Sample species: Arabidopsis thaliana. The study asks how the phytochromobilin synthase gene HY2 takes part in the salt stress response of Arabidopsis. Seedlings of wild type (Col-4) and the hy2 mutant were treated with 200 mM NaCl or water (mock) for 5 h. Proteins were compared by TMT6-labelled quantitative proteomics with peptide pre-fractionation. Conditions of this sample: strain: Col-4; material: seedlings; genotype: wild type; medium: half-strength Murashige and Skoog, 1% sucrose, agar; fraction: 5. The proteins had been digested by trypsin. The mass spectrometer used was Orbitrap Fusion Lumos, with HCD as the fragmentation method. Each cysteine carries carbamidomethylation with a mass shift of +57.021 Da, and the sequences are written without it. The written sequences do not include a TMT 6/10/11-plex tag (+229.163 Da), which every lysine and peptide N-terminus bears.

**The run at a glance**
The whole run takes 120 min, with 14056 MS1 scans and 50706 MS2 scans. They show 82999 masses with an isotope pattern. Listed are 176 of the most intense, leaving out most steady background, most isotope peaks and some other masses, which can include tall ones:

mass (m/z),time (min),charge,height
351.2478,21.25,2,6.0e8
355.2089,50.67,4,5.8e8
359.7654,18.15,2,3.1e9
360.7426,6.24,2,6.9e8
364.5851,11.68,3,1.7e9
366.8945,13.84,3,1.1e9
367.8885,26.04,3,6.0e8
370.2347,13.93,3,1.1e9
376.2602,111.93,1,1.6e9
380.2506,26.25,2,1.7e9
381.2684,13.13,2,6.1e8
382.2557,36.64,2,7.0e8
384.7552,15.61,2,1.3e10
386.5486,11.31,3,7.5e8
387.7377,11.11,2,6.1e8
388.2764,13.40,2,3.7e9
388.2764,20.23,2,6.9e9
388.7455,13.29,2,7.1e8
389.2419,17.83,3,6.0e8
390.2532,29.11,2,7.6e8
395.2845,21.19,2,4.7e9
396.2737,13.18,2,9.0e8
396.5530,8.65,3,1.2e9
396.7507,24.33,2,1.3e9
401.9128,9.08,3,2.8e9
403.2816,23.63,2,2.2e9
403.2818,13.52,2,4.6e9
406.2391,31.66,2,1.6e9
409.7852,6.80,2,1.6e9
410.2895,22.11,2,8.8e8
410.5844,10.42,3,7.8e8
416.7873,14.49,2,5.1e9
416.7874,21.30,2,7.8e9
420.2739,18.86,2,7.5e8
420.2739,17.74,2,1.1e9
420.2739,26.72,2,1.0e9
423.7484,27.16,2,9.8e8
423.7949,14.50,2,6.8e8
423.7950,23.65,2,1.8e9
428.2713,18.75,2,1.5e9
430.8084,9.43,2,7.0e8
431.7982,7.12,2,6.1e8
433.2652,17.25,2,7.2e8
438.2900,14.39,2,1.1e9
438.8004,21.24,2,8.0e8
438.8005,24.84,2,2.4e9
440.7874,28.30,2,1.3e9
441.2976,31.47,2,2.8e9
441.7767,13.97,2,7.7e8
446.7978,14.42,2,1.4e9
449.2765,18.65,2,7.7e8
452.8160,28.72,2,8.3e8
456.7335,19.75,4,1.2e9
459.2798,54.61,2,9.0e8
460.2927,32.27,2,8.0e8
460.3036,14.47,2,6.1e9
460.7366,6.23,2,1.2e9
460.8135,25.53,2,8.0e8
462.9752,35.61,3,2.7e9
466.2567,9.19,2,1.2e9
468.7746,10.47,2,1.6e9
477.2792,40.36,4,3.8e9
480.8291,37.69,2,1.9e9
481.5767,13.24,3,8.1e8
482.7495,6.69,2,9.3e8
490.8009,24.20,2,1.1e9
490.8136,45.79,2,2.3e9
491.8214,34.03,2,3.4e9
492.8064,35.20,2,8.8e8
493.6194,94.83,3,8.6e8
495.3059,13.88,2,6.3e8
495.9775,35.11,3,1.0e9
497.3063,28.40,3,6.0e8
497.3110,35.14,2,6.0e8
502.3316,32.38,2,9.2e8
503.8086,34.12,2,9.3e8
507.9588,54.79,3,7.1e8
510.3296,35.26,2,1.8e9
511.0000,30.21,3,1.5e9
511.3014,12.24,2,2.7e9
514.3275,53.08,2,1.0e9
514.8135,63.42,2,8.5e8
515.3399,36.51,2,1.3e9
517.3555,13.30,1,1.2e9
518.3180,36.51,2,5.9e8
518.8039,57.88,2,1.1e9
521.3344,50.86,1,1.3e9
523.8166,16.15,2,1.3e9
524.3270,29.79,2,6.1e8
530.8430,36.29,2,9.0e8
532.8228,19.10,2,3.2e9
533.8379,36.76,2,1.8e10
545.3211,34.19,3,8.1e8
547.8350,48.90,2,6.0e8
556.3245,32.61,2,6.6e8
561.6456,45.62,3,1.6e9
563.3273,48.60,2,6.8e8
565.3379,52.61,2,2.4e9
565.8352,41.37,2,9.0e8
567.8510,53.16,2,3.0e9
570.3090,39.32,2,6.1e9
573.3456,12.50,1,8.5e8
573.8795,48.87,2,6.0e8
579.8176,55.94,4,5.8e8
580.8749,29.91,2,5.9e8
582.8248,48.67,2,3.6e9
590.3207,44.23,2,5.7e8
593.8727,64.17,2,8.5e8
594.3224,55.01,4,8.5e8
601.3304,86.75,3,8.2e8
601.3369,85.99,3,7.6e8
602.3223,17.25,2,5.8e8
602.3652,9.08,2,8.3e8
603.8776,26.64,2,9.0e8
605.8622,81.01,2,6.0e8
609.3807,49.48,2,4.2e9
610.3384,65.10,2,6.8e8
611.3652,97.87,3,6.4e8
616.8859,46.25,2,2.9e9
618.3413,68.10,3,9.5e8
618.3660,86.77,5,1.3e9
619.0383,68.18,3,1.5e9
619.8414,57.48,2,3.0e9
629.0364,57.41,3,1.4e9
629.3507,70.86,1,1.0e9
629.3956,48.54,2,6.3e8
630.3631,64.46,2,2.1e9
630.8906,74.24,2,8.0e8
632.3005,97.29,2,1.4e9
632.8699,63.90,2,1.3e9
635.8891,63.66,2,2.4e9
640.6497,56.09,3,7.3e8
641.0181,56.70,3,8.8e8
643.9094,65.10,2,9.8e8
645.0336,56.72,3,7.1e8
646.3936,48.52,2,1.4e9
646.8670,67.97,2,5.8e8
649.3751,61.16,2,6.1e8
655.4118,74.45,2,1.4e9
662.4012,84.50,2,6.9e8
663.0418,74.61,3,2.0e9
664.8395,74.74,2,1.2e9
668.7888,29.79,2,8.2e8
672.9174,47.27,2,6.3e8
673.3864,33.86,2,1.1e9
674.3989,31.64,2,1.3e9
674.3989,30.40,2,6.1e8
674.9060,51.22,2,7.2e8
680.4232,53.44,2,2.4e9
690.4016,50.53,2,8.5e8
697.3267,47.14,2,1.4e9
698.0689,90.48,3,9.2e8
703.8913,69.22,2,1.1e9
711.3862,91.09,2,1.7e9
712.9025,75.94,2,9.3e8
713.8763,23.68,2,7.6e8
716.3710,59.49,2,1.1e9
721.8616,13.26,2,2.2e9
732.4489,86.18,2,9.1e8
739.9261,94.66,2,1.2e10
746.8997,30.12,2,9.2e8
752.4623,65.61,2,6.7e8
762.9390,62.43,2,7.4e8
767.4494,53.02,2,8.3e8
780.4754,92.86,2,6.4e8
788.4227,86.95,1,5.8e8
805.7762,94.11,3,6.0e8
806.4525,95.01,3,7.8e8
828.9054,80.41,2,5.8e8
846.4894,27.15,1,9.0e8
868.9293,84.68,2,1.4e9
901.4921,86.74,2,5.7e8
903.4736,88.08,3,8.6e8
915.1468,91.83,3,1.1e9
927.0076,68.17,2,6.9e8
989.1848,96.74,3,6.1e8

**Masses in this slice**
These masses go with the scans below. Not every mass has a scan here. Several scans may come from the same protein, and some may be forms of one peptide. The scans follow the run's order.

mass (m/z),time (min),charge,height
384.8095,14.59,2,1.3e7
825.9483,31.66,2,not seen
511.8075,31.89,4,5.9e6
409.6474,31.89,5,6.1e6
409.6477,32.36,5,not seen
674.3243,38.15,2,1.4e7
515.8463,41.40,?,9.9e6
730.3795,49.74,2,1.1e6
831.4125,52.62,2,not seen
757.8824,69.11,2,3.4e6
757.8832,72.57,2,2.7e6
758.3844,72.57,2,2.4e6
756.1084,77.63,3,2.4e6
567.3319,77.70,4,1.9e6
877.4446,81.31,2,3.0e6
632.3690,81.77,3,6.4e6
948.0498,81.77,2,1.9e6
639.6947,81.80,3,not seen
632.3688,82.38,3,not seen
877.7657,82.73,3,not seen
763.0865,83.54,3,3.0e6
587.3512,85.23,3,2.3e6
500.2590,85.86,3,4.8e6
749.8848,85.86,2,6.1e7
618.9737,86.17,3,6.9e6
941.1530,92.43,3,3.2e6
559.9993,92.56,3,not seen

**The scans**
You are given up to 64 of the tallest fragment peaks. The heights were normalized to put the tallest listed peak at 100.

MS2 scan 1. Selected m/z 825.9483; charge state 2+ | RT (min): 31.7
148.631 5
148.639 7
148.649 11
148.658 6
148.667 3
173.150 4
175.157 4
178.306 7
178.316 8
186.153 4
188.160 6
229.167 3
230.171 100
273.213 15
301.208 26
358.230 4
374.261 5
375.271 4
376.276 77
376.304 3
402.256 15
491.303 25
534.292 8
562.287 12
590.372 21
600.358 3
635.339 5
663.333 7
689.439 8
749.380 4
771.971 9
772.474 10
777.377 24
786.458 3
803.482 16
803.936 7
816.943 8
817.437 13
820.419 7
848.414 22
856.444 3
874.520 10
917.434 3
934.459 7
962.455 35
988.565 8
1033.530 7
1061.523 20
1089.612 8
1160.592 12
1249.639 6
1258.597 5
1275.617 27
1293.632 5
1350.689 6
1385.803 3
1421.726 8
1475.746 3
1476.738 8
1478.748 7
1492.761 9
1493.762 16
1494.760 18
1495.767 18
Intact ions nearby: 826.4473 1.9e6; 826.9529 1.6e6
Marked peaks: 376.276: y1+ +K | 491.303: y2+ +D | 590.372: y3+ +V | 689.439: y4+ +V | 803.482: y5+ +N | 874.520: y6+ +A | 988.565: y7+ +N | 1089.612: y8+ +T | 1249.639: y9+ +C | 1350.689: y10+ +T | 301.208: b1+ +A | 402.256: b2+ +T | 562.287: b3+ +C | 663.333: b4+ +T | 777.377: b5+ +N | 848.414: b6+ +A | 962.455: b7+ +N | 1061.523: b8+ +V | 1160.592: b9+ +V | 1275.617: b10+ +D | 786.458: y5-NH3+ | 1258.597: b10-NH3+ | 273.213: a1+ | 374.261: a2+ | 534.292: a3+ | 635.339: a4+ | 749.380: a5+ | 820.419: a6+ | 934.459: a7+ | 1033.530: a8+ | 816.943: precursor-H2O++ | 817.437: precursor-NH3++ | 230.171: whole tag
Match: ATCTNANVVDK
Probability: 0.99
Lower-ranked matches: none
Protein: Polygalacturonase ADPG2 (ADPG2, Q8RY29)

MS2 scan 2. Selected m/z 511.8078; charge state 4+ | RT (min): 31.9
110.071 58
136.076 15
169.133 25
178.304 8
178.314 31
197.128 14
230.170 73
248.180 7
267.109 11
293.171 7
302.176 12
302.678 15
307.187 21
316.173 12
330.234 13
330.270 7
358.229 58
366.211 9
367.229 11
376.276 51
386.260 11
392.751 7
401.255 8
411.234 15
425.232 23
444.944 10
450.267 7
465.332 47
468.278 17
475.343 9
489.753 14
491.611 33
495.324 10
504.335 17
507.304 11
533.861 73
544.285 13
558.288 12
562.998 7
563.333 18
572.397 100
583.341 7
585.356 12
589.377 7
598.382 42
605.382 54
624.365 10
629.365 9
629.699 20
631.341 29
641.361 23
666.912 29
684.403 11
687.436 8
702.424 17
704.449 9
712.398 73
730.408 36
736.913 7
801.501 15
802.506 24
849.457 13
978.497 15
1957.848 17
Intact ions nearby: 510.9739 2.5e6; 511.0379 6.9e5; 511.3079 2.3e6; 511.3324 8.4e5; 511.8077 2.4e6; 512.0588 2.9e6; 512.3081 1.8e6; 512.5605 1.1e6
Marked peaks: 376.276: y1+ +K | 475.343: y2+ +V | 572.397: y3+ +P | 465.332: y4++ +K | 533.861: y5++ +H | 598.382: y6++ +E | 666.912: y7++ +H | 444.944: y7+++ | 702.424: y8++ +A | 562.998: y10+++ +PW | 358.229: b1+ +Q | 641.361: b3+ +PW | 712.398: b4+ +A | 849.457: b5+ +H | 425.232: b5++ | 978.497: b6+ +E | 489.753: b6++ | 558.288: b7++ +H | 736.913: b8++ +K | 491.611: b8+++ | 589.377: y6-H2O++ | 330.234: a1+ | 684.403: a4+ | 507.304: precursor-H2O++++ | 169.133: int(PV-CO) | 197.128: int(PV) | 267.109: int(HE) | 495.324: int(HK) | 624.365: int(EHK) | 110.071: imm H | 230.170: whole tag
Match: QPWAHEHKPVK
Probability: 0.99
Lower-ranked matches: none
Protein: NADP-dependent malic enzyme 2 (NADP-ME2, Q9LYG3)
Likely interfering peptide: HTYVPVTQK/3 at m/z 510.97, with 468.278: b2+ | 504.335: y2+ | 605.382: y3+ | 631.341: b3+ | 704.449: y4+ | 730.408: b4+ | 801.501: y5+

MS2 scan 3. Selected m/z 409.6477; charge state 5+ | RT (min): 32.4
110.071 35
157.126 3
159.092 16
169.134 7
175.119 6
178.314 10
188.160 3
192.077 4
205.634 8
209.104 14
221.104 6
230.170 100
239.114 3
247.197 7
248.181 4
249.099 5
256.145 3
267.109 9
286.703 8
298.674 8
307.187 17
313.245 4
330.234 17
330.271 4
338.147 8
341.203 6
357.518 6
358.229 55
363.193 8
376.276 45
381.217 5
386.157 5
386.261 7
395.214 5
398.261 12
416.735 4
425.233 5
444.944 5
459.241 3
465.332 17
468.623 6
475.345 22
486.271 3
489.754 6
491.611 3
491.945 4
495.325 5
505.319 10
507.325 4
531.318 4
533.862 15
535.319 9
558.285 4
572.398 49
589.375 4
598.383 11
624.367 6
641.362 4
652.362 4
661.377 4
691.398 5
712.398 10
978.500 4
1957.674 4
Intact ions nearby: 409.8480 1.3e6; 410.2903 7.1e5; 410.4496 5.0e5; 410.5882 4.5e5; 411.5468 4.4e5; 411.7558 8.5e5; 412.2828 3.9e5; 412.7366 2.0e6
The same neutral mass as scan 2, at another charge and at about the same time. The peaks in common include that scan's b8+++, y1+, y2+, y3+, y4++, y5++, y6++ and y7+++.
Marked peaks: 376.276: y1+ +K | 475.345: y2+ +V | 572.398: y3+ +P | 286.703: y3++ | 465.332: y4++ +K | 533.862: y5++ +H | 598.383: y6++ +E | 444.944: y7+++ +H | 468.623: y8+++ +A | 358.229: b1+ +Q | 641.362: b3+ +PW | 712.398: b4+ +A | 425.233: b5++ +H | 978.500: b6+ +E | 489.754: b6++ | 558.285: b7++ +H | 491.611: b8+++ +K | 589.375: y6-H2O++ | 330.234: a1+ | 209.104: int(AH) | 239.114: int(HE-CO) | 249.099: int(HE-H2O) | 267.109: int(HE) | 338.147: int(AHE) | 495.325: int(HK) | 624.367: int(EHK) | 110.071: imm H | 159.092: imm W | 230.170: whole tag | 491.945: b8+++ isotope
Match: QPWAHEHKPVK
Probability: 0.99
Lower-ranked matches: none
Protein: NADP-dependent malic enzyme 2 (NADP-ME2, Q9LYG3)

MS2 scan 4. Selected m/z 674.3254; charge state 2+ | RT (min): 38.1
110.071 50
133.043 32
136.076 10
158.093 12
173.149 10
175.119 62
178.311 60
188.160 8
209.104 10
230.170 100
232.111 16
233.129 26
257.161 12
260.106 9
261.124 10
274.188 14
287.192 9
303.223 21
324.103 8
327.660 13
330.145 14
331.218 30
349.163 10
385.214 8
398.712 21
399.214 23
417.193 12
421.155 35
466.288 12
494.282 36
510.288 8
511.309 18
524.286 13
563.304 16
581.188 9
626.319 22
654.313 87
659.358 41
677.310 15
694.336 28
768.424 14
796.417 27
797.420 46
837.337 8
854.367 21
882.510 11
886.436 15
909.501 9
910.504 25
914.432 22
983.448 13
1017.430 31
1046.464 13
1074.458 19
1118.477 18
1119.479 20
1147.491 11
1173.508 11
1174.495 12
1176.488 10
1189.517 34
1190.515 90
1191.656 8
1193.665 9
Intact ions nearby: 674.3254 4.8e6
Marked peaks: 175.119: y1+ +R | 274.188: y2+ +V | 694.336: y5+ +PYC | 854.367: y6+ +C | 1017.430: y7+ +Y | 331.218: b1+ +T | 494.282: b2+ +Y | 654.313: b3+ +C | 914.432: b5+ +PY | 1074.458: b6+ +C | 158.093: y1-NH3+ | 257.161: y2-NH3+ | 417.193: y3-NH3+ | 677.310: y5-NH3+ | 837.337: y6-NH3+ | 303.223: a1+ | 466.288: a2+ | 626.319: a3+ | 886.436: a5+ | 1046.464: a6+ | 421.155: int(YCP) | 581.188: int(CPYC) | 133.043: imm C(cam) | 136.076: imm Y | 230.170: whole tag
Match: TYCPYCVR
Probability: 0.99
Lower-ranked matches: none
Protein: Glutaredoxin-C2 (GRXC2, Q9FNE2)

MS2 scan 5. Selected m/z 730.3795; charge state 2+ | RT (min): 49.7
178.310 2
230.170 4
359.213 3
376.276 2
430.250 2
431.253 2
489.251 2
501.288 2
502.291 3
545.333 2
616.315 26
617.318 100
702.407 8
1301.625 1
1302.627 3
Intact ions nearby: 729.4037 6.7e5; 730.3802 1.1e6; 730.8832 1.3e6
Marked peaks: 376.276: y1+ +K | 489.251: b3+ +SGD | 230.170: whole tag
Match: SGDEMTSFK
Probability: 0.90
Lower-ranked matches: none
Protein: Heat shock protein 90-1 (HSP90-1, P27323)

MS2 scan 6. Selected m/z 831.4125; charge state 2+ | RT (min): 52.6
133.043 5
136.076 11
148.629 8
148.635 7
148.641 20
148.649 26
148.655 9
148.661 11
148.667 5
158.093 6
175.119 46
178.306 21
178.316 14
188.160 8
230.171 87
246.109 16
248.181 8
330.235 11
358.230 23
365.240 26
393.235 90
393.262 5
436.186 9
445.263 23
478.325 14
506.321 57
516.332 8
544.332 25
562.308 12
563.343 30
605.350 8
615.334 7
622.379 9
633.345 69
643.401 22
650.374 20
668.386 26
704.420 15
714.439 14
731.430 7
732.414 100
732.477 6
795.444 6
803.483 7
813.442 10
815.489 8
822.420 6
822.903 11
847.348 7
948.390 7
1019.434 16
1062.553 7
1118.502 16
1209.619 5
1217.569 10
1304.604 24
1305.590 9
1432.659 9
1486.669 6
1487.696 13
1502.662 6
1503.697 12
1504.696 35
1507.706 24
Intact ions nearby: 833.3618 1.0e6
Marked peaks: 175.119: y1+ +R | 847.348: y6+ | 948.390: y7+ +T | 1019.434: y8+ +A | 1118.502: y9+ +V | 1217.569: y10+ +V | 1304.604: y11+ +S | 358.230: b1+ +Q | 445.263: b2+ +S | 544.332: b3+ +V | 643.401: b4+ +V | 714.439: b5+ +A | 815.489: b6+ +T | 1062.553: b8+ +CS | 1209.619: b9+ +F | 1487.696: b11+ +YD | 158.093: y1-NH3+ | 436.186: y3-NH3+ | 330.235: a1+ | 516.332: a3+ | 822.420: precursor-H2O++ | 822.903: precursor-NH3++ | 133.043: imm C(cam) | 136.076: imm Y | 230.171: whole tag
Match: QSVVATCSFYDR
Probability: 0.99
Lower-ranked matches: none
Protein: methylated diphthine methylhydrolase (AXX17_At5g62560, A0A178UQ91)

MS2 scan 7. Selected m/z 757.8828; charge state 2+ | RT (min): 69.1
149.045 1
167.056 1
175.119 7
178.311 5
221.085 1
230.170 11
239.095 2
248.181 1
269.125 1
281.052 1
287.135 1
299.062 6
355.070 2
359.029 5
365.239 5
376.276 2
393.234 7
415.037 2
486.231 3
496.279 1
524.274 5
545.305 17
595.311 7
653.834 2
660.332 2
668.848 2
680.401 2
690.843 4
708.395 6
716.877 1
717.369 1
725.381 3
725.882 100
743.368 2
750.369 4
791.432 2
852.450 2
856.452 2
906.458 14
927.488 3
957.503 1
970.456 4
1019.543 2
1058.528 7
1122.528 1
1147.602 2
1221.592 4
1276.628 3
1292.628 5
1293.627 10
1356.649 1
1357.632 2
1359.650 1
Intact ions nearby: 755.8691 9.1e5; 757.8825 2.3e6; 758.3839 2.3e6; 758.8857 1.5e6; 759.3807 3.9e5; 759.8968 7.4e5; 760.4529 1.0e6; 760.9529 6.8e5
Marked peaks: 175.119: y1+ +R | 545.305: y4+ +LQE | 660.332: y5+ +D | 1122.528: y9+ | 393.234: b1+ +Y | 524.274: b2+ +M | 595.311: b3+ +A | 708.395: b4+ +L | 970.456: b6+ +M[+15.9949]D | 287.135: y2-NH3+ | 743.368: y6-CH4SO+ | 856.452: y7-CH4SO+ | 927.488: y8-CH4SO+ | 1058.528: y9-CH4SO+ | 791.432: b5-CH4SO+ | 906.458: b6-CH4SO+ | 1019.543: b7-CH4SO+ | 1147.602: b8-CH4SO+ | 365.239: a1+ | 496.279: a2+ | 680.401: a4+ | 725.882: precursor-CH4SO++ | 230.170: whole tag
Match: YMALM[+15.9949]DLQER
Probability: 0.99
Lower-ranked matches: none
Protein: NADP-dependent malic enzyme 2 (NADP-ME2, Q9LYG3) (or a close relative)

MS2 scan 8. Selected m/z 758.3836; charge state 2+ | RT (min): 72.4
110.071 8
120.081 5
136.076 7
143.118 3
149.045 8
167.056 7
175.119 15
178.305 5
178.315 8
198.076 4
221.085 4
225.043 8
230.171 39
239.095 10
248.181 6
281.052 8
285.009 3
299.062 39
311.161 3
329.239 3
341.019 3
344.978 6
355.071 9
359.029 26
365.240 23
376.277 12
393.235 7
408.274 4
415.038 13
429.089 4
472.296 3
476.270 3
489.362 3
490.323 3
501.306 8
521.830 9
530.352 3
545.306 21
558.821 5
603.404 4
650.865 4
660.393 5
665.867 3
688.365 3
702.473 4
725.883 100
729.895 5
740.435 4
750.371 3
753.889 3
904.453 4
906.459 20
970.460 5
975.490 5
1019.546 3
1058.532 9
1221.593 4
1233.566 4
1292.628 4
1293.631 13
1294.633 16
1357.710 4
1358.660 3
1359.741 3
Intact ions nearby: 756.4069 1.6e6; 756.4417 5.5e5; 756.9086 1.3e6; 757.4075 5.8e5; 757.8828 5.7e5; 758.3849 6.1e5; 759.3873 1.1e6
Marked peaks: 175.119: y1+ +R | 545.306: y4+ +LQE | 904.453: y7+ +LMD | 975.490: y8+ +A | 393.235: b1+ +Y | 970.460: b6+ | 1058.532: y9-CH4SO+ | 476.270: b2-CH4SO+ | 660.393: b4-CH4SO+ | 906.459: b6-CH4SO+ | 1019.546: b7-CH4SO+ | 365.240: a1+ | 725.883: precursor-CH4SO++ | 136.076: imm Y | 230.171: whole tag
Match: YM[+15.9949]ALMDLQER via the M+1 peak
Probability: 0.65
Lower-ranked matches: none
Protein: NADP-dependent malic enzyme 2 (NADP-ME2, Q9LYG3) (or a close relative), if the peptide is right

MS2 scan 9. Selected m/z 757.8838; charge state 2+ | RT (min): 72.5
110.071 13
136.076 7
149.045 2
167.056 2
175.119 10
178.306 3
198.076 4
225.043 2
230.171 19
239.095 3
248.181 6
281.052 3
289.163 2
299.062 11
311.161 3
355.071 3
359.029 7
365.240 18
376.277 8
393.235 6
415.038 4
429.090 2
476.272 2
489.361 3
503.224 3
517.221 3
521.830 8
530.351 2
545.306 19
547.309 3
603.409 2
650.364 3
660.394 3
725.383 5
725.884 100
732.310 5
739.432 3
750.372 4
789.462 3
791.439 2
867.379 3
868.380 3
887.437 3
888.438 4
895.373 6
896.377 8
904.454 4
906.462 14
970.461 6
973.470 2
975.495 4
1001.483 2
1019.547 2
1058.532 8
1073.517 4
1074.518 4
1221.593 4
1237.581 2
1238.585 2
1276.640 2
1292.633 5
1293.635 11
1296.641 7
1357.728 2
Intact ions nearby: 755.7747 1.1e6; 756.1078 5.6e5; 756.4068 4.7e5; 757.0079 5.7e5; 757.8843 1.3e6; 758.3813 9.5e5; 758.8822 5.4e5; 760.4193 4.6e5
Same precursor as scan 7, but 3 min later. A modification may sit on another residue here, which would move the fragments between the two sites. Shared peaks include scan 7's b1+, b6+, y1+ and y4+.
Marked peaks: 175.119: y1+ +R | 545.306: y4+ +LQE | 904.454: y7+ +LMD | 975.495: y8+ +A | 393.235: b1+ +Y | 970.461: b6+ | 887.437: y7-NH3+ | 1058.532: y9-CH4SO+ | 476.272: b2-CH4SO+ | 547.309: b3-CH4SO+ | 660.394: b4-CH4SO+ | 791.439: b5-CH4SO+ | 906.462: b6-CH4SO+ | 1019.547: b7-CH4SO+ | 1276.640: b9-CH4SO+ | 365.240: a1+ | 725.884: precursor-CH4SO++ | 136.076: imm Y | 230.171: whole tag
Match: YM[+15.9949]ALMDLQER
Probability: 0.99
Lower-ranked matches: none
Protein: NADP-dependent malic enzyme 2 (NADP-ME2, Q9LYG3) (or a close relative)

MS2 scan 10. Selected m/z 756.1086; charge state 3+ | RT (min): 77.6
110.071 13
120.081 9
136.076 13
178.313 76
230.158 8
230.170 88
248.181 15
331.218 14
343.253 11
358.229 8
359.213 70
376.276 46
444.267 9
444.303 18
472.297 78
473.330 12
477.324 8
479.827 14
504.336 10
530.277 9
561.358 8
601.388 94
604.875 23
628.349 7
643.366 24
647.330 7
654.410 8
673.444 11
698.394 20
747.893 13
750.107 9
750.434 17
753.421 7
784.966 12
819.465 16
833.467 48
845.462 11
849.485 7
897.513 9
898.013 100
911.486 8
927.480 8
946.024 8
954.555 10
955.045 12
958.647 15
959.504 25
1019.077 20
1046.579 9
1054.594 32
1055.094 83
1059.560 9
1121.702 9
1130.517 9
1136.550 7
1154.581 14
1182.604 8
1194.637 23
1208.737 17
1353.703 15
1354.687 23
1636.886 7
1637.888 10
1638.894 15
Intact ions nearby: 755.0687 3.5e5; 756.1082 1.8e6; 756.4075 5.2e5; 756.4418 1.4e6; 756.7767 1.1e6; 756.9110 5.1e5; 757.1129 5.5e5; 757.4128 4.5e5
Marked peaks: 376.276: y1+ +K | 504.336: y2+ +Q | 601.388: y3+ +P | 958.647: y4+ +K | 479.827: y4++ | 1121.702: y5+ +Y | 561.358: y5++ | 1208.737: y6+ +S | 604.875: y6++ | 654.410: y7++ +V | 784.966: y9++ +FN | 849.485: y10++ +E | 898.013: y11++ +P | 954.555: y12++ +I | 359.213: b1+ +E | 472.297: b2+ +I | 698.394: b4+ +PE | 845.462: b5+ +F | 959.504: b6+ +N | 833.467: b10++ | 946.024: b12++ +PQ | 331.218: a1+ | 444.303: a2+ | 750.107: precursor-H2O+++ | 750.434: precursor-NH3+++ | 120.081: imm F | 136.076: imm Y | 230.170: whole tag
Match: EIPEFNVSYKPQK
Probability: 0.99
Lower-ranked matches: none
Protein: ABC transporter E family member 2 (ABCE2, Q8LPJ4)

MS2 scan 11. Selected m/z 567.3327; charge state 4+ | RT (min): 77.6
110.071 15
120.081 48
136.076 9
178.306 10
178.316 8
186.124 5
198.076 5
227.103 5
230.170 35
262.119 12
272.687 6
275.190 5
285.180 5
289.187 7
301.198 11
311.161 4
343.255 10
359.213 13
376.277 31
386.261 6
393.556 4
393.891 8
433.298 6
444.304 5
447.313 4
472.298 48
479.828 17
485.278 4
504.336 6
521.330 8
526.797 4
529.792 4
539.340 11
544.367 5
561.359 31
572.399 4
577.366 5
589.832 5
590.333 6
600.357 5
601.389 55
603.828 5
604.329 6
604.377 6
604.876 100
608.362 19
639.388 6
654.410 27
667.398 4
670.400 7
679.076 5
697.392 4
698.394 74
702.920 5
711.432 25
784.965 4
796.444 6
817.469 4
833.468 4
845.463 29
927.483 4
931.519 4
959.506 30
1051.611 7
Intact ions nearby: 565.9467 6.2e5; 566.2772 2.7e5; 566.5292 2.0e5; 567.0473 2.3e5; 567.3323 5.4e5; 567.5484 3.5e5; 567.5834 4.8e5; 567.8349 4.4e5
The same neutral mass as scan 10, in a different charge state and at about the same time. Recurring here: scan 10's y1+, y2+, y3+, y4++, y5++, y6++, y7++ and y9++.
Marked peaks: 376.277: y1+ +K | 504.336: y2+ +Q | 601.389: y3+ +P | 301.198: y3++ | 479.828: y4++ +K | 561.359: y5++ +Y | 604.876: y6++ +S | 654.410: y7++ +V | 711.432: y8++ +N | 784.965: y9++ +F | 359.213: b1+ +E | 472.298: b2+ +I | 698.394: b4+ +PE | 845.463: b5+ +F | 959.506: b6+ +N | 833.468: b10++ | 702.920: y8-NH3++ | 444.304: a2+ | 670.400: a4+ | 817.469: a5+ | 227.103: int(PE) | 262.119: int(FN) | 521.330: int(YK) | 608.362: int(SYK) | 120.081: imm F | 136.076: imm Y | 230.170: whole tag
Match: EIPEFNVSYKPQK
Probability: 0.99
Lower-ranked matches: none
Protein: ABC transporter E family member 2 (ABCE2, Q8LPJ4)

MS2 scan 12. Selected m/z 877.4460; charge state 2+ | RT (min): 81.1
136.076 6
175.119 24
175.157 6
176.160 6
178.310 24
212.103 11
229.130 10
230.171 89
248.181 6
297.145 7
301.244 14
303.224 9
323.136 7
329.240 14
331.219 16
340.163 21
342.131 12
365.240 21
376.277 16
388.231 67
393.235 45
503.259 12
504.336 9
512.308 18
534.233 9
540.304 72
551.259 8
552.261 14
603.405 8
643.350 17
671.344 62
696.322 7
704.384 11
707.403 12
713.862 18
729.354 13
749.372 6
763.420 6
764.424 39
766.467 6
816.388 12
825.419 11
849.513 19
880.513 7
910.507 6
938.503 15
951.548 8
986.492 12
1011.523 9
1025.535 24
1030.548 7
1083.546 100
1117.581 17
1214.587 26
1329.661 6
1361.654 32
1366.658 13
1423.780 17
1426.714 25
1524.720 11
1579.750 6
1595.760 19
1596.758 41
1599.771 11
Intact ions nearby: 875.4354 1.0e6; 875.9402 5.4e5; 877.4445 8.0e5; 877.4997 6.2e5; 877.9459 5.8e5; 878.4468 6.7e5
Marked peaks: 175.119: y1+ +R | 388.231: y4+ +AAA | 503.259: y5+ +D | 729.354: y7+ +PE | 816.388: y8+ +S | 986.492: y10+ +GL | 1083.546: y11+ +P | 1214.587: y12+ +M | 1361.654: y13+ +F | 393.235: b1+ +Y | 540.304: b2+ +F | 671.344: b3+ +M | 825.419: b5+ +PG | 938.503: b6+ +L | 1025.535: b7+ +S | 1366.658: b10+ +PED | 229.130: y2-NH3+ | 365.240: a1+ | 512.308: a2+ | 643.350: a3+ | 910.507: a6+ | 342.131: int(PED) | 136.076: imm Y | 230.171: whole tag
Match: YFMPGLSPEDAAAR
Probability: 0.99
Lower-ranked matches: none
Protein: Photosynthetic NDH subunit of lumenal location 2, chloroplastic (PNSL2, Q9XI73)
Likely interfering peptide: TPFEVANYVQK/2 at m/z 877.50, with 376.277: y1+ | 504.336: y2+ | 603.405: y3+ | 704.384: b4+ | 766.467: y4+ | 880.513: y5+ | 951.548: y6+ | 1423.780: y10+

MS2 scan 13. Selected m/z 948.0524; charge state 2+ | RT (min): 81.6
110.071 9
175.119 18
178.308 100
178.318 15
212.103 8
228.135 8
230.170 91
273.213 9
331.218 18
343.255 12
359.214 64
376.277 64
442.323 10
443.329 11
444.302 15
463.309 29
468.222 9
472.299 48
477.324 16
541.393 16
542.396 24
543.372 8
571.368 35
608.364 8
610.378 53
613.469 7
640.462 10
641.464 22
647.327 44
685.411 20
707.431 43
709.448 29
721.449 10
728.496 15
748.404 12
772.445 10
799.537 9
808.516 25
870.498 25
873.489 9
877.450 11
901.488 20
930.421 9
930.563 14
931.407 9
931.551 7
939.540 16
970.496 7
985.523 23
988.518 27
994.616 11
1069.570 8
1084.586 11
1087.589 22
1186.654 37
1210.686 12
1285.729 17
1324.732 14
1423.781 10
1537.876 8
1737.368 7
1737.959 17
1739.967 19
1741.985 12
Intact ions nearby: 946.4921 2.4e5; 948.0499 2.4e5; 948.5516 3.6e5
Marked peaks: 376.277: y1+ +K | 463.309: y2+ +S | 610.378: y3+ +F | 709.448: y4+ +V | 808.516: y5+ +V | 994.616: y7+ +SV | 1210.686: y9+ +SE | 1324.732: y10+ +N | 359.214: b1+ +E | 472.299: b2+ +I | 571.368: b3+ +V | 685.411: b4+ +N | 772.445: b5+ +S | 901.488: b6+ +E | 988.518: b7+ +S | 1087.589: b8+ +V | 1186.654: b9+ +V | 1285.729: b10+ +V | 1069.570: b8-H2O+ | 331.218: a1+ | 444.302: a2+ | 543.372: a3+ | 873.489: a6+ | 939.540: precursor-NH3++ | 230.170: whole tag
Match: EIVNSESVVVFSK
Probability: 0.99
Lower-ranked matches: none
Protein: Glutaredoxin-C2 (GRXC2, Q9FNE2)

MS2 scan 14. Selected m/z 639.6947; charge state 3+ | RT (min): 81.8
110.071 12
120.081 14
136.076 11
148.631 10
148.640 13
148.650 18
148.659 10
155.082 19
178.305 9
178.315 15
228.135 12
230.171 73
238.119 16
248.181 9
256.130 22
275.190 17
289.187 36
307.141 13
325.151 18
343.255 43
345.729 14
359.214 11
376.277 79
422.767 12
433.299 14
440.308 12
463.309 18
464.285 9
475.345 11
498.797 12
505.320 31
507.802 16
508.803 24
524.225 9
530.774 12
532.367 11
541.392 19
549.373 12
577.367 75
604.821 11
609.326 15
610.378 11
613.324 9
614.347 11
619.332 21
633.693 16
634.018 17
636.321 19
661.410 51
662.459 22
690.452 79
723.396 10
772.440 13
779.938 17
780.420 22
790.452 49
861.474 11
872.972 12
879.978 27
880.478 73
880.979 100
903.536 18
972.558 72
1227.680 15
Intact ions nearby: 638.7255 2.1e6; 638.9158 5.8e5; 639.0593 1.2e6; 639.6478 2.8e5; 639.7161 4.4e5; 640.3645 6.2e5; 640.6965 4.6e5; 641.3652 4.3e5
Marked peaks: 376.277: y1+ +K | 463.309: y2+ +S | 610.378: y3+ +F | 723.396: y11++ | 779.938: y12++ +I | 359.214: b1+ +E | 772.440: b5+ | 633.693: precursor-H2O+++ | 634.018: precursor-NH3+++ | 120.081: imm F | 230.171: whole tag
Match: EIVNSESVVVFSK + a sodium ion in place of a proton (+21.982 Da) (site open)
Probability: 0.35
Lower-ranked matches: none
Protein: Glutaredoxin-C2 (GRXC2, Q9FNE2), if the peptide is right

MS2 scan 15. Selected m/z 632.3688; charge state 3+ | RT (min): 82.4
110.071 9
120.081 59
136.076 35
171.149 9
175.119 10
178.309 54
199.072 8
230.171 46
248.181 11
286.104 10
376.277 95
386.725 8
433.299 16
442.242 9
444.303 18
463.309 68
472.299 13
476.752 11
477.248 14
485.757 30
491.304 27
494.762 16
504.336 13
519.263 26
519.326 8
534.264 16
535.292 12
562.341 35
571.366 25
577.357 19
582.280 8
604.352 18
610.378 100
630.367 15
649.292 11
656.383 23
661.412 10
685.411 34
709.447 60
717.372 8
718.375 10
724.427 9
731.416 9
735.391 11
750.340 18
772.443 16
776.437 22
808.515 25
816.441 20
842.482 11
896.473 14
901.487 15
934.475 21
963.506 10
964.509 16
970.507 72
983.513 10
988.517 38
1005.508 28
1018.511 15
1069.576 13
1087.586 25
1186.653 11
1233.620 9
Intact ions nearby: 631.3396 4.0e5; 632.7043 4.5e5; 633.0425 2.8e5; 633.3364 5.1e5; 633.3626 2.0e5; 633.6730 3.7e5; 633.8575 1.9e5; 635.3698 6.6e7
The same neutral mass as scan 13, at another charge. Recurring here: scan 13's b7+, b8+, b9+, y1+, y2+, y3+, y4+ and y5+.
Marked peaks: 376.277: y1+ +K | 463.309: y2+ +S | 610.378: y3+ +F | 709.447: y4+ +V | 808.515: y5+ +V | 472.299: b2+ +EI | 571.366: b3+ +V | 685.411: b4+ +N | 772.443: b5+ +S | 901.487: b6+ +E | 988.517: b7+ +S | 1087.586: b8+ +V | 1186.653: b9+ +V | 970.507: b7-H2O+ | 1069.576: b8-H2O+ | 444.303: a2+ | 120.081: imm F | 230.171: whole tag
Match: EIVNSESVVVFSK
Probability: 0.99
Lower-ranked matches: none
Protein: Glutaredoxin-C2 (GRXC2, Q9FNE2)

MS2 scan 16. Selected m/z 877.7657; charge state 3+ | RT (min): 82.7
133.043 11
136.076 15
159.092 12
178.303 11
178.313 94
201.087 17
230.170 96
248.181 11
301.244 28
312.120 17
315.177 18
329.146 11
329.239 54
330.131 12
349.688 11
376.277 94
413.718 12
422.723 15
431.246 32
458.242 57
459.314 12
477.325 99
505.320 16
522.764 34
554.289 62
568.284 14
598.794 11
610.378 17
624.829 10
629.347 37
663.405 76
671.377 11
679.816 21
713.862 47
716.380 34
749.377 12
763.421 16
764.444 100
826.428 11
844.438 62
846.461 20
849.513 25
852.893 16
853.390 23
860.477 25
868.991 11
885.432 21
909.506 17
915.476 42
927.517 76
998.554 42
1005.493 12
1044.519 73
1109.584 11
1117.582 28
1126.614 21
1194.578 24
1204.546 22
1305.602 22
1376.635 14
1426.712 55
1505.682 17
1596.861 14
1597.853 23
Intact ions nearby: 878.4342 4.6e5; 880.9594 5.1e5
Marked peaks: 376.277: y1+ +K | 477.325: y2+ +T | 663.405: y3+ +W | 927.517: y5+ +YT | 998.554: y6+ +A | 1126.614: y7+ +Q | 431.246: b2+ +SN | 629.347: b4+ +PT | 716.380: b5+ +S | 844.438: b6+ +Q | 915.476: b7+ +A | 1044.519: b8+ +E | 1204.546: b9+ +C | 1305.602: b10+ +T | 1376.635: b11+ +A | 1505.682: b12+ +E | 459.314: y2-H2O+ | 909.506: y5-H2O+ | 1109.584: y7-NH3+ | 885.432: y13-H2O++ | 826.428: b6-H2O+ | 201.087: int(AE) | 329.146: int(QAE) | 133.043: imm C(cam) | 136.076: imm Y | 159.092: imm W | 230.170: whole tag
Match: SNPTSQAECTAEQAYTWTK
Probability: 0.99
Lower-ranked matches: none
Protein: NADP-dependent malic enzyme 2 (NADP-ME2, Q9LYG3)

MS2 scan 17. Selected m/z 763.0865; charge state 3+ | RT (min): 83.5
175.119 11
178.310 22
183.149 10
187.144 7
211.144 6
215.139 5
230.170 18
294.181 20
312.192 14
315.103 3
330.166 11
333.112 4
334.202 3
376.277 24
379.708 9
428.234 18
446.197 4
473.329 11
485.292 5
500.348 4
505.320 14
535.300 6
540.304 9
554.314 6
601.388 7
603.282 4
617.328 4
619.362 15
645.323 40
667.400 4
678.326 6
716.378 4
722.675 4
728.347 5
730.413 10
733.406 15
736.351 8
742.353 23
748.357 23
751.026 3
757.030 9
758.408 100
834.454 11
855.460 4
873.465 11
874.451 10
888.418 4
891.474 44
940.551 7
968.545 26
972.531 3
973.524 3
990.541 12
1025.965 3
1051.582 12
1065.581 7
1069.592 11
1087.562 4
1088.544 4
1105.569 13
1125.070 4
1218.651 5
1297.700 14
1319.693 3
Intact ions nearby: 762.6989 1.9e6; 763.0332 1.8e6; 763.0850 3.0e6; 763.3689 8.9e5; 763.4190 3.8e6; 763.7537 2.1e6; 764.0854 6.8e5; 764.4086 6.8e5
Marked peaks: 376.277: y1+ +K | 505.320: y2+ +E | 619.362: y3+ +N | 733.406: y4+ +N | 834.454: y5+ +T | 891.474: y6+ +G | 990.541: y7+ +V | 1105.569: y8+ +D | 1218.651: y9+ +I | 1319.693: y10+ +T | 485.292: b3+ +PSA | 645.323: b4+ +C | 758.408: b5+ +L | 855.460: b6+ +P | 968.545: b7+ +I | 1069.592: b8+ +T | 1297.700: b10+ +ID | 716.378: y4-NH3+ | 873.465: y6-H2O+ | 874.451: y6-NH3+ | 972.531: y7-H2O+ | 973.524: y7-NH3+ | 1087.562: y8-H2O+ | 1088.544: y8-NH3+ | 1051.582: b8-H2O+ | 617.328: a4+ | 730.413: a5+ | 940.551: a7+ | 183.149: int(LP-CO) | 187.144: int(IT-CO) | 211.144: int(LP) | 215.139: int(IT) | 294.181: int(PIT-H2O) | 312.192: int(PIT) | 330.166: int(TID) | 540.304: int(PITID) | 230.170: whole tag
Match: PSACLPITIDVGTNNEK
Probability: 0.99
Lower-ranked matches: none
Protein: NADP-dependent malic enzyme 2 (NADP-ME2, Q9LYG3) (or a close relative)

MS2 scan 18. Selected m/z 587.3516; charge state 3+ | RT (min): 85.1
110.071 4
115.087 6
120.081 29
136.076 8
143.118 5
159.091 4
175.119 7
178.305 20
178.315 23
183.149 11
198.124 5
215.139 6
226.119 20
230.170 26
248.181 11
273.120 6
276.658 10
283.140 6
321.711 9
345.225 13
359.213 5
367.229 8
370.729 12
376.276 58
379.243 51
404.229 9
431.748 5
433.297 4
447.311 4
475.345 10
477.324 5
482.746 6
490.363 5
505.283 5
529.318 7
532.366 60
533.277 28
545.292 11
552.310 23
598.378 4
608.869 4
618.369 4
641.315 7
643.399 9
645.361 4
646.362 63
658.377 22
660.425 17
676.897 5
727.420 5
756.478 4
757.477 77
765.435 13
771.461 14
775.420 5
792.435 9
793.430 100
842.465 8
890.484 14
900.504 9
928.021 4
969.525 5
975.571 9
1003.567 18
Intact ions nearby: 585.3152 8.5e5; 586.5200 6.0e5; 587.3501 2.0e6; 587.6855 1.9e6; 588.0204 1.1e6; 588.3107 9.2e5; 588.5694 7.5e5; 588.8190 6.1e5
Marked peaks: 376.276: y1+ +K | 475.345: y2+ +V | 532.366: y3+ +G | 660.425: y4+ +Q | 757.477: y5+ +P | 379.243: y5++ | 533.277: b3+ +SSE | 646.362: b4+ +L | 793.430: b5+ +F | 890.484: b6+ +P | 1003.567: b7+ +I | 643.399: y4-NH3+ | 370.729: y5-NH3++ | 775.420: b5-H2O+ | 505.283: a3+ | 618.369: a4+ | 765.435: a5+ | 975.571: a7+ | 198.124: int(PQ-CO) | 226.119: int(PQ) | 283.140: int(PQG) | 120.081: imm F | 230.170: whole tag
Match: SSELFPIPQGVK
Probability: 0.99
Lower-ranked matches: none
Protein: Phosphoacetylglucosamine mutase (DRT101, P57750)

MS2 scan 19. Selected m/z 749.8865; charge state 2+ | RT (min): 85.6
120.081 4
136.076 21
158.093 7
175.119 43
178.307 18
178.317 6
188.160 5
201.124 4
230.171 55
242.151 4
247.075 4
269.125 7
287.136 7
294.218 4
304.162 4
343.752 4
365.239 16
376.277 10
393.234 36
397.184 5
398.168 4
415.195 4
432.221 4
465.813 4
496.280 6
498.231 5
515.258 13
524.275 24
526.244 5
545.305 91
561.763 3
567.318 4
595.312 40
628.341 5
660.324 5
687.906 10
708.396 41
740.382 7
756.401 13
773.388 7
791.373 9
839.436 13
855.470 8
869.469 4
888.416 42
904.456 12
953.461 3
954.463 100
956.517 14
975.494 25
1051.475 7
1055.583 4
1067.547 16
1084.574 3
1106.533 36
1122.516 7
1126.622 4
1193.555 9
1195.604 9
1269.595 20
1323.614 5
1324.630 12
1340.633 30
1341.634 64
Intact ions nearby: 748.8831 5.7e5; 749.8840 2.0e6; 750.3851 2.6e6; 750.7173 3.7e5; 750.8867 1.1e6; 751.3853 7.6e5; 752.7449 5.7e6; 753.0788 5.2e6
Compared with scan 7, this peptide measures about 15.99 Da lighter. Recurring here: scan 7's b1+, b2+, b3+, b4+, y1+ and y4+. Shifted by that mass: that scan's b6+ to 954.463, y9+ to 1106.533.
Marked peaks: 175.119: y1+ +R | 304.162: y2+ +E | 432.221: y3+ +Q | 545.305: y4+ +L | 791.373: y6+ +MD | 904.456: y7+ +L | 975.494: y8+ +A | 1106.533: y9+ +M | 393.234: b1+ +Y | 524.275: b2+ +M | 595.312: b3+ +A | 708.396: b4+ +L | 839.436: b5+ +M | 954.463: b6+ +D | 1067.547: b7+ +L | 1195.604: b8+ +Q | 158.093: y1-NH3+ | 287.136: y2-NH3+ | 415.195: y3-NH3+ | 365.239: a1+ | 496.280: a2+ | 567.318: a3+ | 242.151: int(LQ) | 247.075: int(MD) | 136.076: imm Y | 230.171: whole tag
Match: YMALMDLQER
Probability: 0.99
Lower-ranked matches: none
Protein: NADP-dependent malic enzyme 2 (NADP-ME2, Q9LYG3) (or a close relative)

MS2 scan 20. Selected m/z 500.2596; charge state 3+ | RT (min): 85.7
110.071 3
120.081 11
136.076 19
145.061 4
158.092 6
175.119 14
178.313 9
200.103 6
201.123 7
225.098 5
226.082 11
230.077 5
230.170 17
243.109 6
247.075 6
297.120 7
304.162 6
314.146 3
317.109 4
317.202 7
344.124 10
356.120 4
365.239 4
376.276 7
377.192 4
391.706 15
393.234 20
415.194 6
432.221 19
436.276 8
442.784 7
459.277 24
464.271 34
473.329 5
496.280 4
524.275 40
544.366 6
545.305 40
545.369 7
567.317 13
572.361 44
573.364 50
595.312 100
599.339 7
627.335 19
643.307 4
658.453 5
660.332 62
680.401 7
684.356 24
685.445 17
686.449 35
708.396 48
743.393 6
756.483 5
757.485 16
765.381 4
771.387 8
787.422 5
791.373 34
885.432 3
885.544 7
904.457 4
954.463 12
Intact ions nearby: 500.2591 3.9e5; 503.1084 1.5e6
Same neutral mass as scan 19, in a different charge state and at about the same time. Recurring here: that scan's b4+, b6+, y1+, y2+, y3+, y4+, y6+ and y7+.
Marked peaks: 175.119: y1+ +R | 304.162: y2+ +E | 432.221: y3+ +Q | 545.305: y4+ +L | 660.332: y5+ +D | 791.373: y6+ +M | 904.457: y7+ +L | 393.234: b1+ +Y | 524.275: b2+ +M | 595.312: b3+ +A | 708.396: b4+ +L | 954.463: b6+ +MD | 158.092: y1-NH3+ | 415.194: y3-NH3+ | 643.307: y5-NH3+ | 365.239: a1+ | 496.280: a2+ | 567.317: a3+ | 680.401: a4+ | 247.075: int(MD) | 136.076: imm Y | 230.170: whole tag
Match: YMALMDLQER
Probability: 0.99
Lower-ranked matches: none
Protein: NADP-dependent malic enzyme 2 (NADP-ME2, Q9LYG3) (or a close relative)

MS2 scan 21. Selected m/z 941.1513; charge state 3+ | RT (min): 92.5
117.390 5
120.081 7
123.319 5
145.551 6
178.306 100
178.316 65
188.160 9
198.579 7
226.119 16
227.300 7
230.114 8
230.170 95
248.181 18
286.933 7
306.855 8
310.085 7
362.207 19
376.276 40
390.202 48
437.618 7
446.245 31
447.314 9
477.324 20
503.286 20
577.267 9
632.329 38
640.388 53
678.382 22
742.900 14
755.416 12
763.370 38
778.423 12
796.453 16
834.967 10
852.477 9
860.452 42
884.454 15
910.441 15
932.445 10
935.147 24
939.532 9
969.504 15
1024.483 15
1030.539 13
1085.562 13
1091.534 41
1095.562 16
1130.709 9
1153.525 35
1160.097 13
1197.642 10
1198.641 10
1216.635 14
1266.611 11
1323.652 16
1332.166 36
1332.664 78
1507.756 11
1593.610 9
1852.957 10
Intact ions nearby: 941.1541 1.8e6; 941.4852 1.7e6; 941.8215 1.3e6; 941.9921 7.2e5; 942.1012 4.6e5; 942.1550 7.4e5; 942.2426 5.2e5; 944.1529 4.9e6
Marked peaks: 376.276: y1+ +K | 477.324: y2+ +T | 640.388: y3+ +Y | 755.416: y4+ +D | 884.454: y5+ +E | 678.382: y7++ +NK | 742.900: y8++ +E | 778.423: y9++ +A | 834.967: y10++ +I | 1095.562: y14++ | 1216.635: y16++ +IE | 390.202: b1+ +C | 503.286: b2+ +I | 632.329: b3+ +E | 763.370: b4+ +M | 910.441: b5+ +F | 1024.483: b6+ +N | 1153.525: b7+ +E | 1266.611: b8+ +I | 969.504: b12++ | 1091.534: b14++ +ED | 362.207: a1+ | 935.147: precursor-H2O+++ | 120.081: imm F | 230.170: whole tag
Match: CIEMFNEIAENKEDYTK
Probability: 0.99
Lower-ranked matches: none
Protein: Heat shock protein 90-1 (HSP90-1, P27323)

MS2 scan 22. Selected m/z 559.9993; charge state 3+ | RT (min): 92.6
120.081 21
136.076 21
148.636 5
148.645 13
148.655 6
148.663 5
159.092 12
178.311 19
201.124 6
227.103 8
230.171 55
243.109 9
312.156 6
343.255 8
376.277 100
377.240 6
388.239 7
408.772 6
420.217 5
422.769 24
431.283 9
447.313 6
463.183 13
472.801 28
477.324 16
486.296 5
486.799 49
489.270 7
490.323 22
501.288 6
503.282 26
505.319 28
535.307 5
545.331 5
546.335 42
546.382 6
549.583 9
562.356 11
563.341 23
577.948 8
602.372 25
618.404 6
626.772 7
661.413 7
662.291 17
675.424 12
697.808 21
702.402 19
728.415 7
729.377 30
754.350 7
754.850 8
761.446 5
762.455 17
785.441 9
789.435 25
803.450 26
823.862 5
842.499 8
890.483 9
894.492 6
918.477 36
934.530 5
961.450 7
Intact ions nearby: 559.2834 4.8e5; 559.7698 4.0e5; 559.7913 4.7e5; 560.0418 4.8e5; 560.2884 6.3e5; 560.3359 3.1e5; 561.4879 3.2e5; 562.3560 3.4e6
Marked peaks: 376.277: y1+ +K | 505.319: y2+ +E | 618.404: y3+ +L | 675.424: y4+ +G | 762.455: y5+ +S | 377.240: b1+ +F | 490.323: b2+ +L | 702.402: b4+ +PD | 803.450: b5+ +T | 785.441: b5-H2O+ | 120.081: imm F | 230.171: whole tag
Match: FLPDTISGLEK
Probability: 0.99
Lower-ranked matches: none
Protein: Plant intracellular Ras-group-related LRR protein 3 (PIRL3, Q8W4Q3)

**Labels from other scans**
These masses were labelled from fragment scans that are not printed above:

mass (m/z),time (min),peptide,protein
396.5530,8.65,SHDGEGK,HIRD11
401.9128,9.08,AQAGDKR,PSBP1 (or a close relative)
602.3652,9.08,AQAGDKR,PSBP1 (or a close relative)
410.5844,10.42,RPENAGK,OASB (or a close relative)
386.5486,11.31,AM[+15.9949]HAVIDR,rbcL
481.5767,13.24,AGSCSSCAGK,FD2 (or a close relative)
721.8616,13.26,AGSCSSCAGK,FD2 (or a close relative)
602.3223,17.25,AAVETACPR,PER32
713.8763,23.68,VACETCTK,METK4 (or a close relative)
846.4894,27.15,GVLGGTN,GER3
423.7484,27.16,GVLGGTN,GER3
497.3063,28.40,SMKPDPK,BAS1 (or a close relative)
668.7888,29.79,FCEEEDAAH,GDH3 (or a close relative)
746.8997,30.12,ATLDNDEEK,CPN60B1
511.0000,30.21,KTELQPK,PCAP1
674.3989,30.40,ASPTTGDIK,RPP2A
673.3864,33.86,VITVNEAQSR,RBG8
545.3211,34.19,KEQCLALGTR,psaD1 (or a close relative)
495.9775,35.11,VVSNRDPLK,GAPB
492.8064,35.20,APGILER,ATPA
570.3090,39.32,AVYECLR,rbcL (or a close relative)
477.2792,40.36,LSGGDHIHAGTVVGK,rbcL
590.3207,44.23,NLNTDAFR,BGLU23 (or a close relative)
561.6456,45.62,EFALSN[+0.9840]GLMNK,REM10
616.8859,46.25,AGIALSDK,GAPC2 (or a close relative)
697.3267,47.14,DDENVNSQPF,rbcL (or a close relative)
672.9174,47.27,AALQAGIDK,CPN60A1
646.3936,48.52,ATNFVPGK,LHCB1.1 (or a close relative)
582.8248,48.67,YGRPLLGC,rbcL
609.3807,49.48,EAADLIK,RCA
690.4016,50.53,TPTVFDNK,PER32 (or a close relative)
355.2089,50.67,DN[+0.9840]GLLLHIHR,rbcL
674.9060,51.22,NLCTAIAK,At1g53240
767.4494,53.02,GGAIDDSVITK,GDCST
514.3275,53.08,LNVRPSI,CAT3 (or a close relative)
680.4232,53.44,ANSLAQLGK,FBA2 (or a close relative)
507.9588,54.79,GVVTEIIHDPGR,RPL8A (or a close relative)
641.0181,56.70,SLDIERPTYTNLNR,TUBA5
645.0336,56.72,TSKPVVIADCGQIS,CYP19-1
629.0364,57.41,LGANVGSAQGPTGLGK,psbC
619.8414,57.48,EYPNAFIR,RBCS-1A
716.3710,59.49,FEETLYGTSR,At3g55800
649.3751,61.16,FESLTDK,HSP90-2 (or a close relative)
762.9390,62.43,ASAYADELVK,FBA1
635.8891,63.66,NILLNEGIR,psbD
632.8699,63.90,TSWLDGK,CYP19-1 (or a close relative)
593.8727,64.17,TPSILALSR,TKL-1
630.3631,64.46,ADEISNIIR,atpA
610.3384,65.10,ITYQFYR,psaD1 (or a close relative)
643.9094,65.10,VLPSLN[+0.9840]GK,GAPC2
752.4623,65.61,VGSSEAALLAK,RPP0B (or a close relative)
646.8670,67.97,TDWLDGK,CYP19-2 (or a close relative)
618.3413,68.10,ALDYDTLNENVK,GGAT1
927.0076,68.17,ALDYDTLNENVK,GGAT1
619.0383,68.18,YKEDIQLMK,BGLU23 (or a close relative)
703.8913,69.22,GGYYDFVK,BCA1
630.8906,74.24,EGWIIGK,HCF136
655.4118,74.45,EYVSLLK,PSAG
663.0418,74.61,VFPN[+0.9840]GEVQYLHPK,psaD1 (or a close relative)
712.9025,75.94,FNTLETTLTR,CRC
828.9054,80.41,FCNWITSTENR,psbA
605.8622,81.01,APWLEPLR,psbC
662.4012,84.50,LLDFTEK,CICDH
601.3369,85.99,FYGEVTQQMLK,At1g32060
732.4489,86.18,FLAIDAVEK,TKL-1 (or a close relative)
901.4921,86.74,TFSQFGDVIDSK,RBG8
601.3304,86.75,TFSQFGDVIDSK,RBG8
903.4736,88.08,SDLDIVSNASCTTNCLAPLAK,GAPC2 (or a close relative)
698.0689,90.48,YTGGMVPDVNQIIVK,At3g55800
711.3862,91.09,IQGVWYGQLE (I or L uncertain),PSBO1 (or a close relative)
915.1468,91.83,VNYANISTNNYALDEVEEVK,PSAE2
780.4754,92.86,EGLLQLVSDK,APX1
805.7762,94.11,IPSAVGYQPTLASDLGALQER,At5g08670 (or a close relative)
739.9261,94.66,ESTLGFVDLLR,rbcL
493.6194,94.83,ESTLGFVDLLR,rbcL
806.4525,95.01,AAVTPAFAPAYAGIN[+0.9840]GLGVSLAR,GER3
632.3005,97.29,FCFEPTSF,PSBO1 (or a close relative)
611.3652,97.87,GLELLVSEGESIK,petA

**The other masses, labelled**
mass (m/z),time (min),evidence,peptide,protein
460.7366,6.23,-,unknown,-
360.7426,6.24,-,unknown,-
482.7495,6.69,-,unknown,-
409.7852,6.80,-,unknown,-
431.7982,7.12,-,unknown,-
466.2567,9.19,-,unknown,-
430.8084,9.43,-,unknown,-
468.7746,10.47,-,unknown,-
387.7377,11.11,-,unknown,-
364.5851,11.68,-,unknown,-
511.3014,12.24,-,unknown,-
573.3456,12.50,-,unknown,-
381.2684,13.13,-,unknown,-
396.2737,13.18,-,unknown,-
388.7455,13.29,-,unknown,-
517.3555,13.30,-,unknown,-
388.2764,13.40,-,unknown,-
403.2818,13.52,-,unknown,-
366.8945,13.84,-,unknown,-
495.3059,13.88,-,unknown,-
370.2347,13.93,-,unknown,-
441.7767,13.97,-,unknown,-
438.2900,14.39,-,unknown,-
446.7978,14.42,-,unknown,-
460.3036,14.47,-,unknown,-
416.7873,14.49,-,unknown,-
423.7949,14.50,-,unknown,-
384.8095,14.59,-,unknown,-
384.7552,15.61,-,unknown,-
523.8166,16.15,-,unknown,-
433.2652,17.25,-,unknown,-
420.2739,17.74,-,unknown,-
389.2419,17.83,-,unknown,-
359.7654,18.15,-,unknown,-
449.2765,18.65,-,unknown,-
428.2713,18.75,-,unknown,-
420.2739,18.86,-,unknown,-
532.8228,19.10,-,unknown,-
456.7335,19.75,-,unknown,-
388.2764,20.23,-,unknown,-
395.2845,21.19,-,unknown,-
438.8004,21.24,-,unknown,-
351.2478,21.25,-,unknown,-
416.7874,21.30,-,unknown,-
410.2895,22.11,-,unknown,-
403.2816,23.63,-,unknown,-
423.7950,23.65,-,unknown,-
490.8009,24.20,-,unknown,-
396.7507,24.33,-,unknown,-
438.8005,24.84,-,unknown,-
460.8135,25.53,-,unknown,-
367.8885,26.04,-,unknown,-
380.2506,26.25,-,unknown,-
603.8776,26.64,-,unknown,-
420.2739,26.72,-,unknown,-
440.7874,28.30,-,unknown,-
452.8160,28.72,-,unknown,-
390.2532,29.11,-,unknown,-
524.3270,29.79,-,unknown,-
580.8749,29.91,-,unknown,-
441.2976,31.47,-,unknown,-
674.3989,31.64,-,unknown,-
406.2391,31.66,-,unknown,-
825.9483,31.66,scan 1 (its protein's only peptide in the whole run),ATCTNANVVDK,ADPG2 (rests on one peptide)
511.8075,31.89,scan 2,QPWAHEHKPVK,NADP-ME2
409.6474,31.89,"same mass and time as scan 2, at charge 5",QPWAHEHKPVK,NADP-ME2
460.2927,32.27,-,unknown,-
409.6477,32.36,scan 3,QPWAHEHKPVK,NADP-ME2
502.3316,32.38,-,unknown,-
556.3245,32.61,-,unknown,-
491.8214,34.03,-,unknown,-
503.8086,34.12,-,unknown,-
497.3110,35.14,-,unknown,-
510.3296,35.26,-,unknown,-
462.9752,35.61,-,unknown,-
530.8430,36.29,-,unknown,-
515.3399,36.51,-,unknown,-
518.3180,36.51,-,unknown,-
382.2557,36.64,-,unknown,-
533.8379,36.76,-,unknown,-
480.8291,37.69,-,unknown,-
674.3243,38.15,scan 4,TYCPYCVR,GRXC2
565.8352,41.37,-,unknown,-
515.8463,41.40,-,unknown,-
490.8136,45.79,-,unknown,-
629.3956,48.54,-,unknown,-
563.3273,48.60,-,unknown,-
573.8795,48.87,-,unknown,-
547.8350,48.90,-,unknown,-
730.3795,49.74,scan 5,SGDEMTSFK,HSP90-1
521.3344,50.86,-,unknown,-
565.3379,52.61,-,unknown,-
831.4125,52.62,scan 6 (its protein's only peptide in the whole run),QSVVATCSFYDR,methylated diphthine methylhydrolase (A0A178UQ91) (rests on one peptide)
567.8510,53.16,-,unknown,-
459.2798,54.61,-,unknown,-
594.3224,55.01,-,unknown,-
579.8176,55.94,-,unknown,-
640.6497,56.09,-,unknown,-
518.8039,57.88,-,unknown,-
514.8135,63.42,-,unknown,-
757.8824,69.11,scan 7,YMALM[+15.9949]DLQER,NADP-ME2 (or a close relative)
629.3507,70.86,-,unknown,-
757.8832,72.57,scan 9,YM[+15.9949]ALMDLQER,NADP-ME2 (or a close relative)
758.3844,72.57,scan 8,YM[+15.9949]ALMDLQER via the M+1 peak (uncertain),"NADP-ME2 (or a close relative), if the peptide is right"
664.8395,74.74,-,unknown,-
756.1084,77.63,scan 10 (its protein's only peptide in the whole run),EIPEFNVSYKPQK,ABCE2 (rests on one peptide)
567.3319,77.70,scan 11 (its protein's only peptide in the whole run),EIPEFNVSYKPQK,ABCE2 (rests on one peptide)
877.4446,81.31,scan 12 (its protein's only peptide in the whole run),YFMPGLSPEDAAAR,PNSL2 (rests on one peptide)
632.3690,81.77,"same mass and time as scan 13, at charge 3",EIVNSESVVVFSK,GRXC2
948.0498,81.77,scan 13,EIVNSESVVVFSK,GRXC2
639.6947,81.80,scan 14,"EIVNSESVVVFSK and a sodium ion in place of a proton (+21.982 Da), position not fixed by the fragments (only a guess)","GRXC2, if the peptide is right"
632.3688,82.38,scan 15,EIVNSESVVVFSK,GRXC2
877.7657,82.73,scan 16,SNPTSQAECTAEQAYTWTK,NADP-ME2
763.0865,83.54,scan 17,PSACLPITIDVGTNNEK,NADP-ME2 (or a close relative)
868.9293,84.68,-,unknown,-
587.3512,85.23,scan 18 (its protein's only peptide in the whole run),SSELFPIPQGVK,DRT101 (rests on one peptide)
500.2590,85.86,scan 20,YMALMDLQER,NADP-ME2 (or a close relative)
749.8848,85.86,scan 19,YMALMDLQER,NADP-ME2 (or a close relative)
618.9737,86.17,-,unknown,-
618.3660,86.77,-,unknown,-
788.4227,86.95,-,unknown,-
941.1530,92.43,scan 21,CIEMFNEIAENKEDYTK,HSP90-1
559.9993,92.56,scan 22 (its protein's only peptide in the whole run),FLPDTISGLEK,PIRL3 (rests on one peptide)
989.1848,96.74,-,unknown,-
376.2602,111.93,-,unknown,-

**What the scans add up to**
- Scans 2, 3, 7, 9, 16, 17, 19 and 20: 4 peptides of NADP-dependent malic enzyme 2 (NADP-ME2, Q9LYG3). These scans cover residues 106-115, 219-235, 388-398 and 443-461 of its 588 residues. 2 of the peptides could also come from a close relative. Scan 8 may belong here too.
- Scans 4, 13 and 15: 2 peptides of Glutaredoxin-C2 (GRXC2, Q9FNE2). These scans cover residues 8-28 of its 111 residues. Scan 14 may belong here too.
- Scans 5 and 21: 2 peptides of Heat shock protein 90-1 (HSP90-1, P27323). These scans cover residues 392-408 and 442-450 of its 700 residues.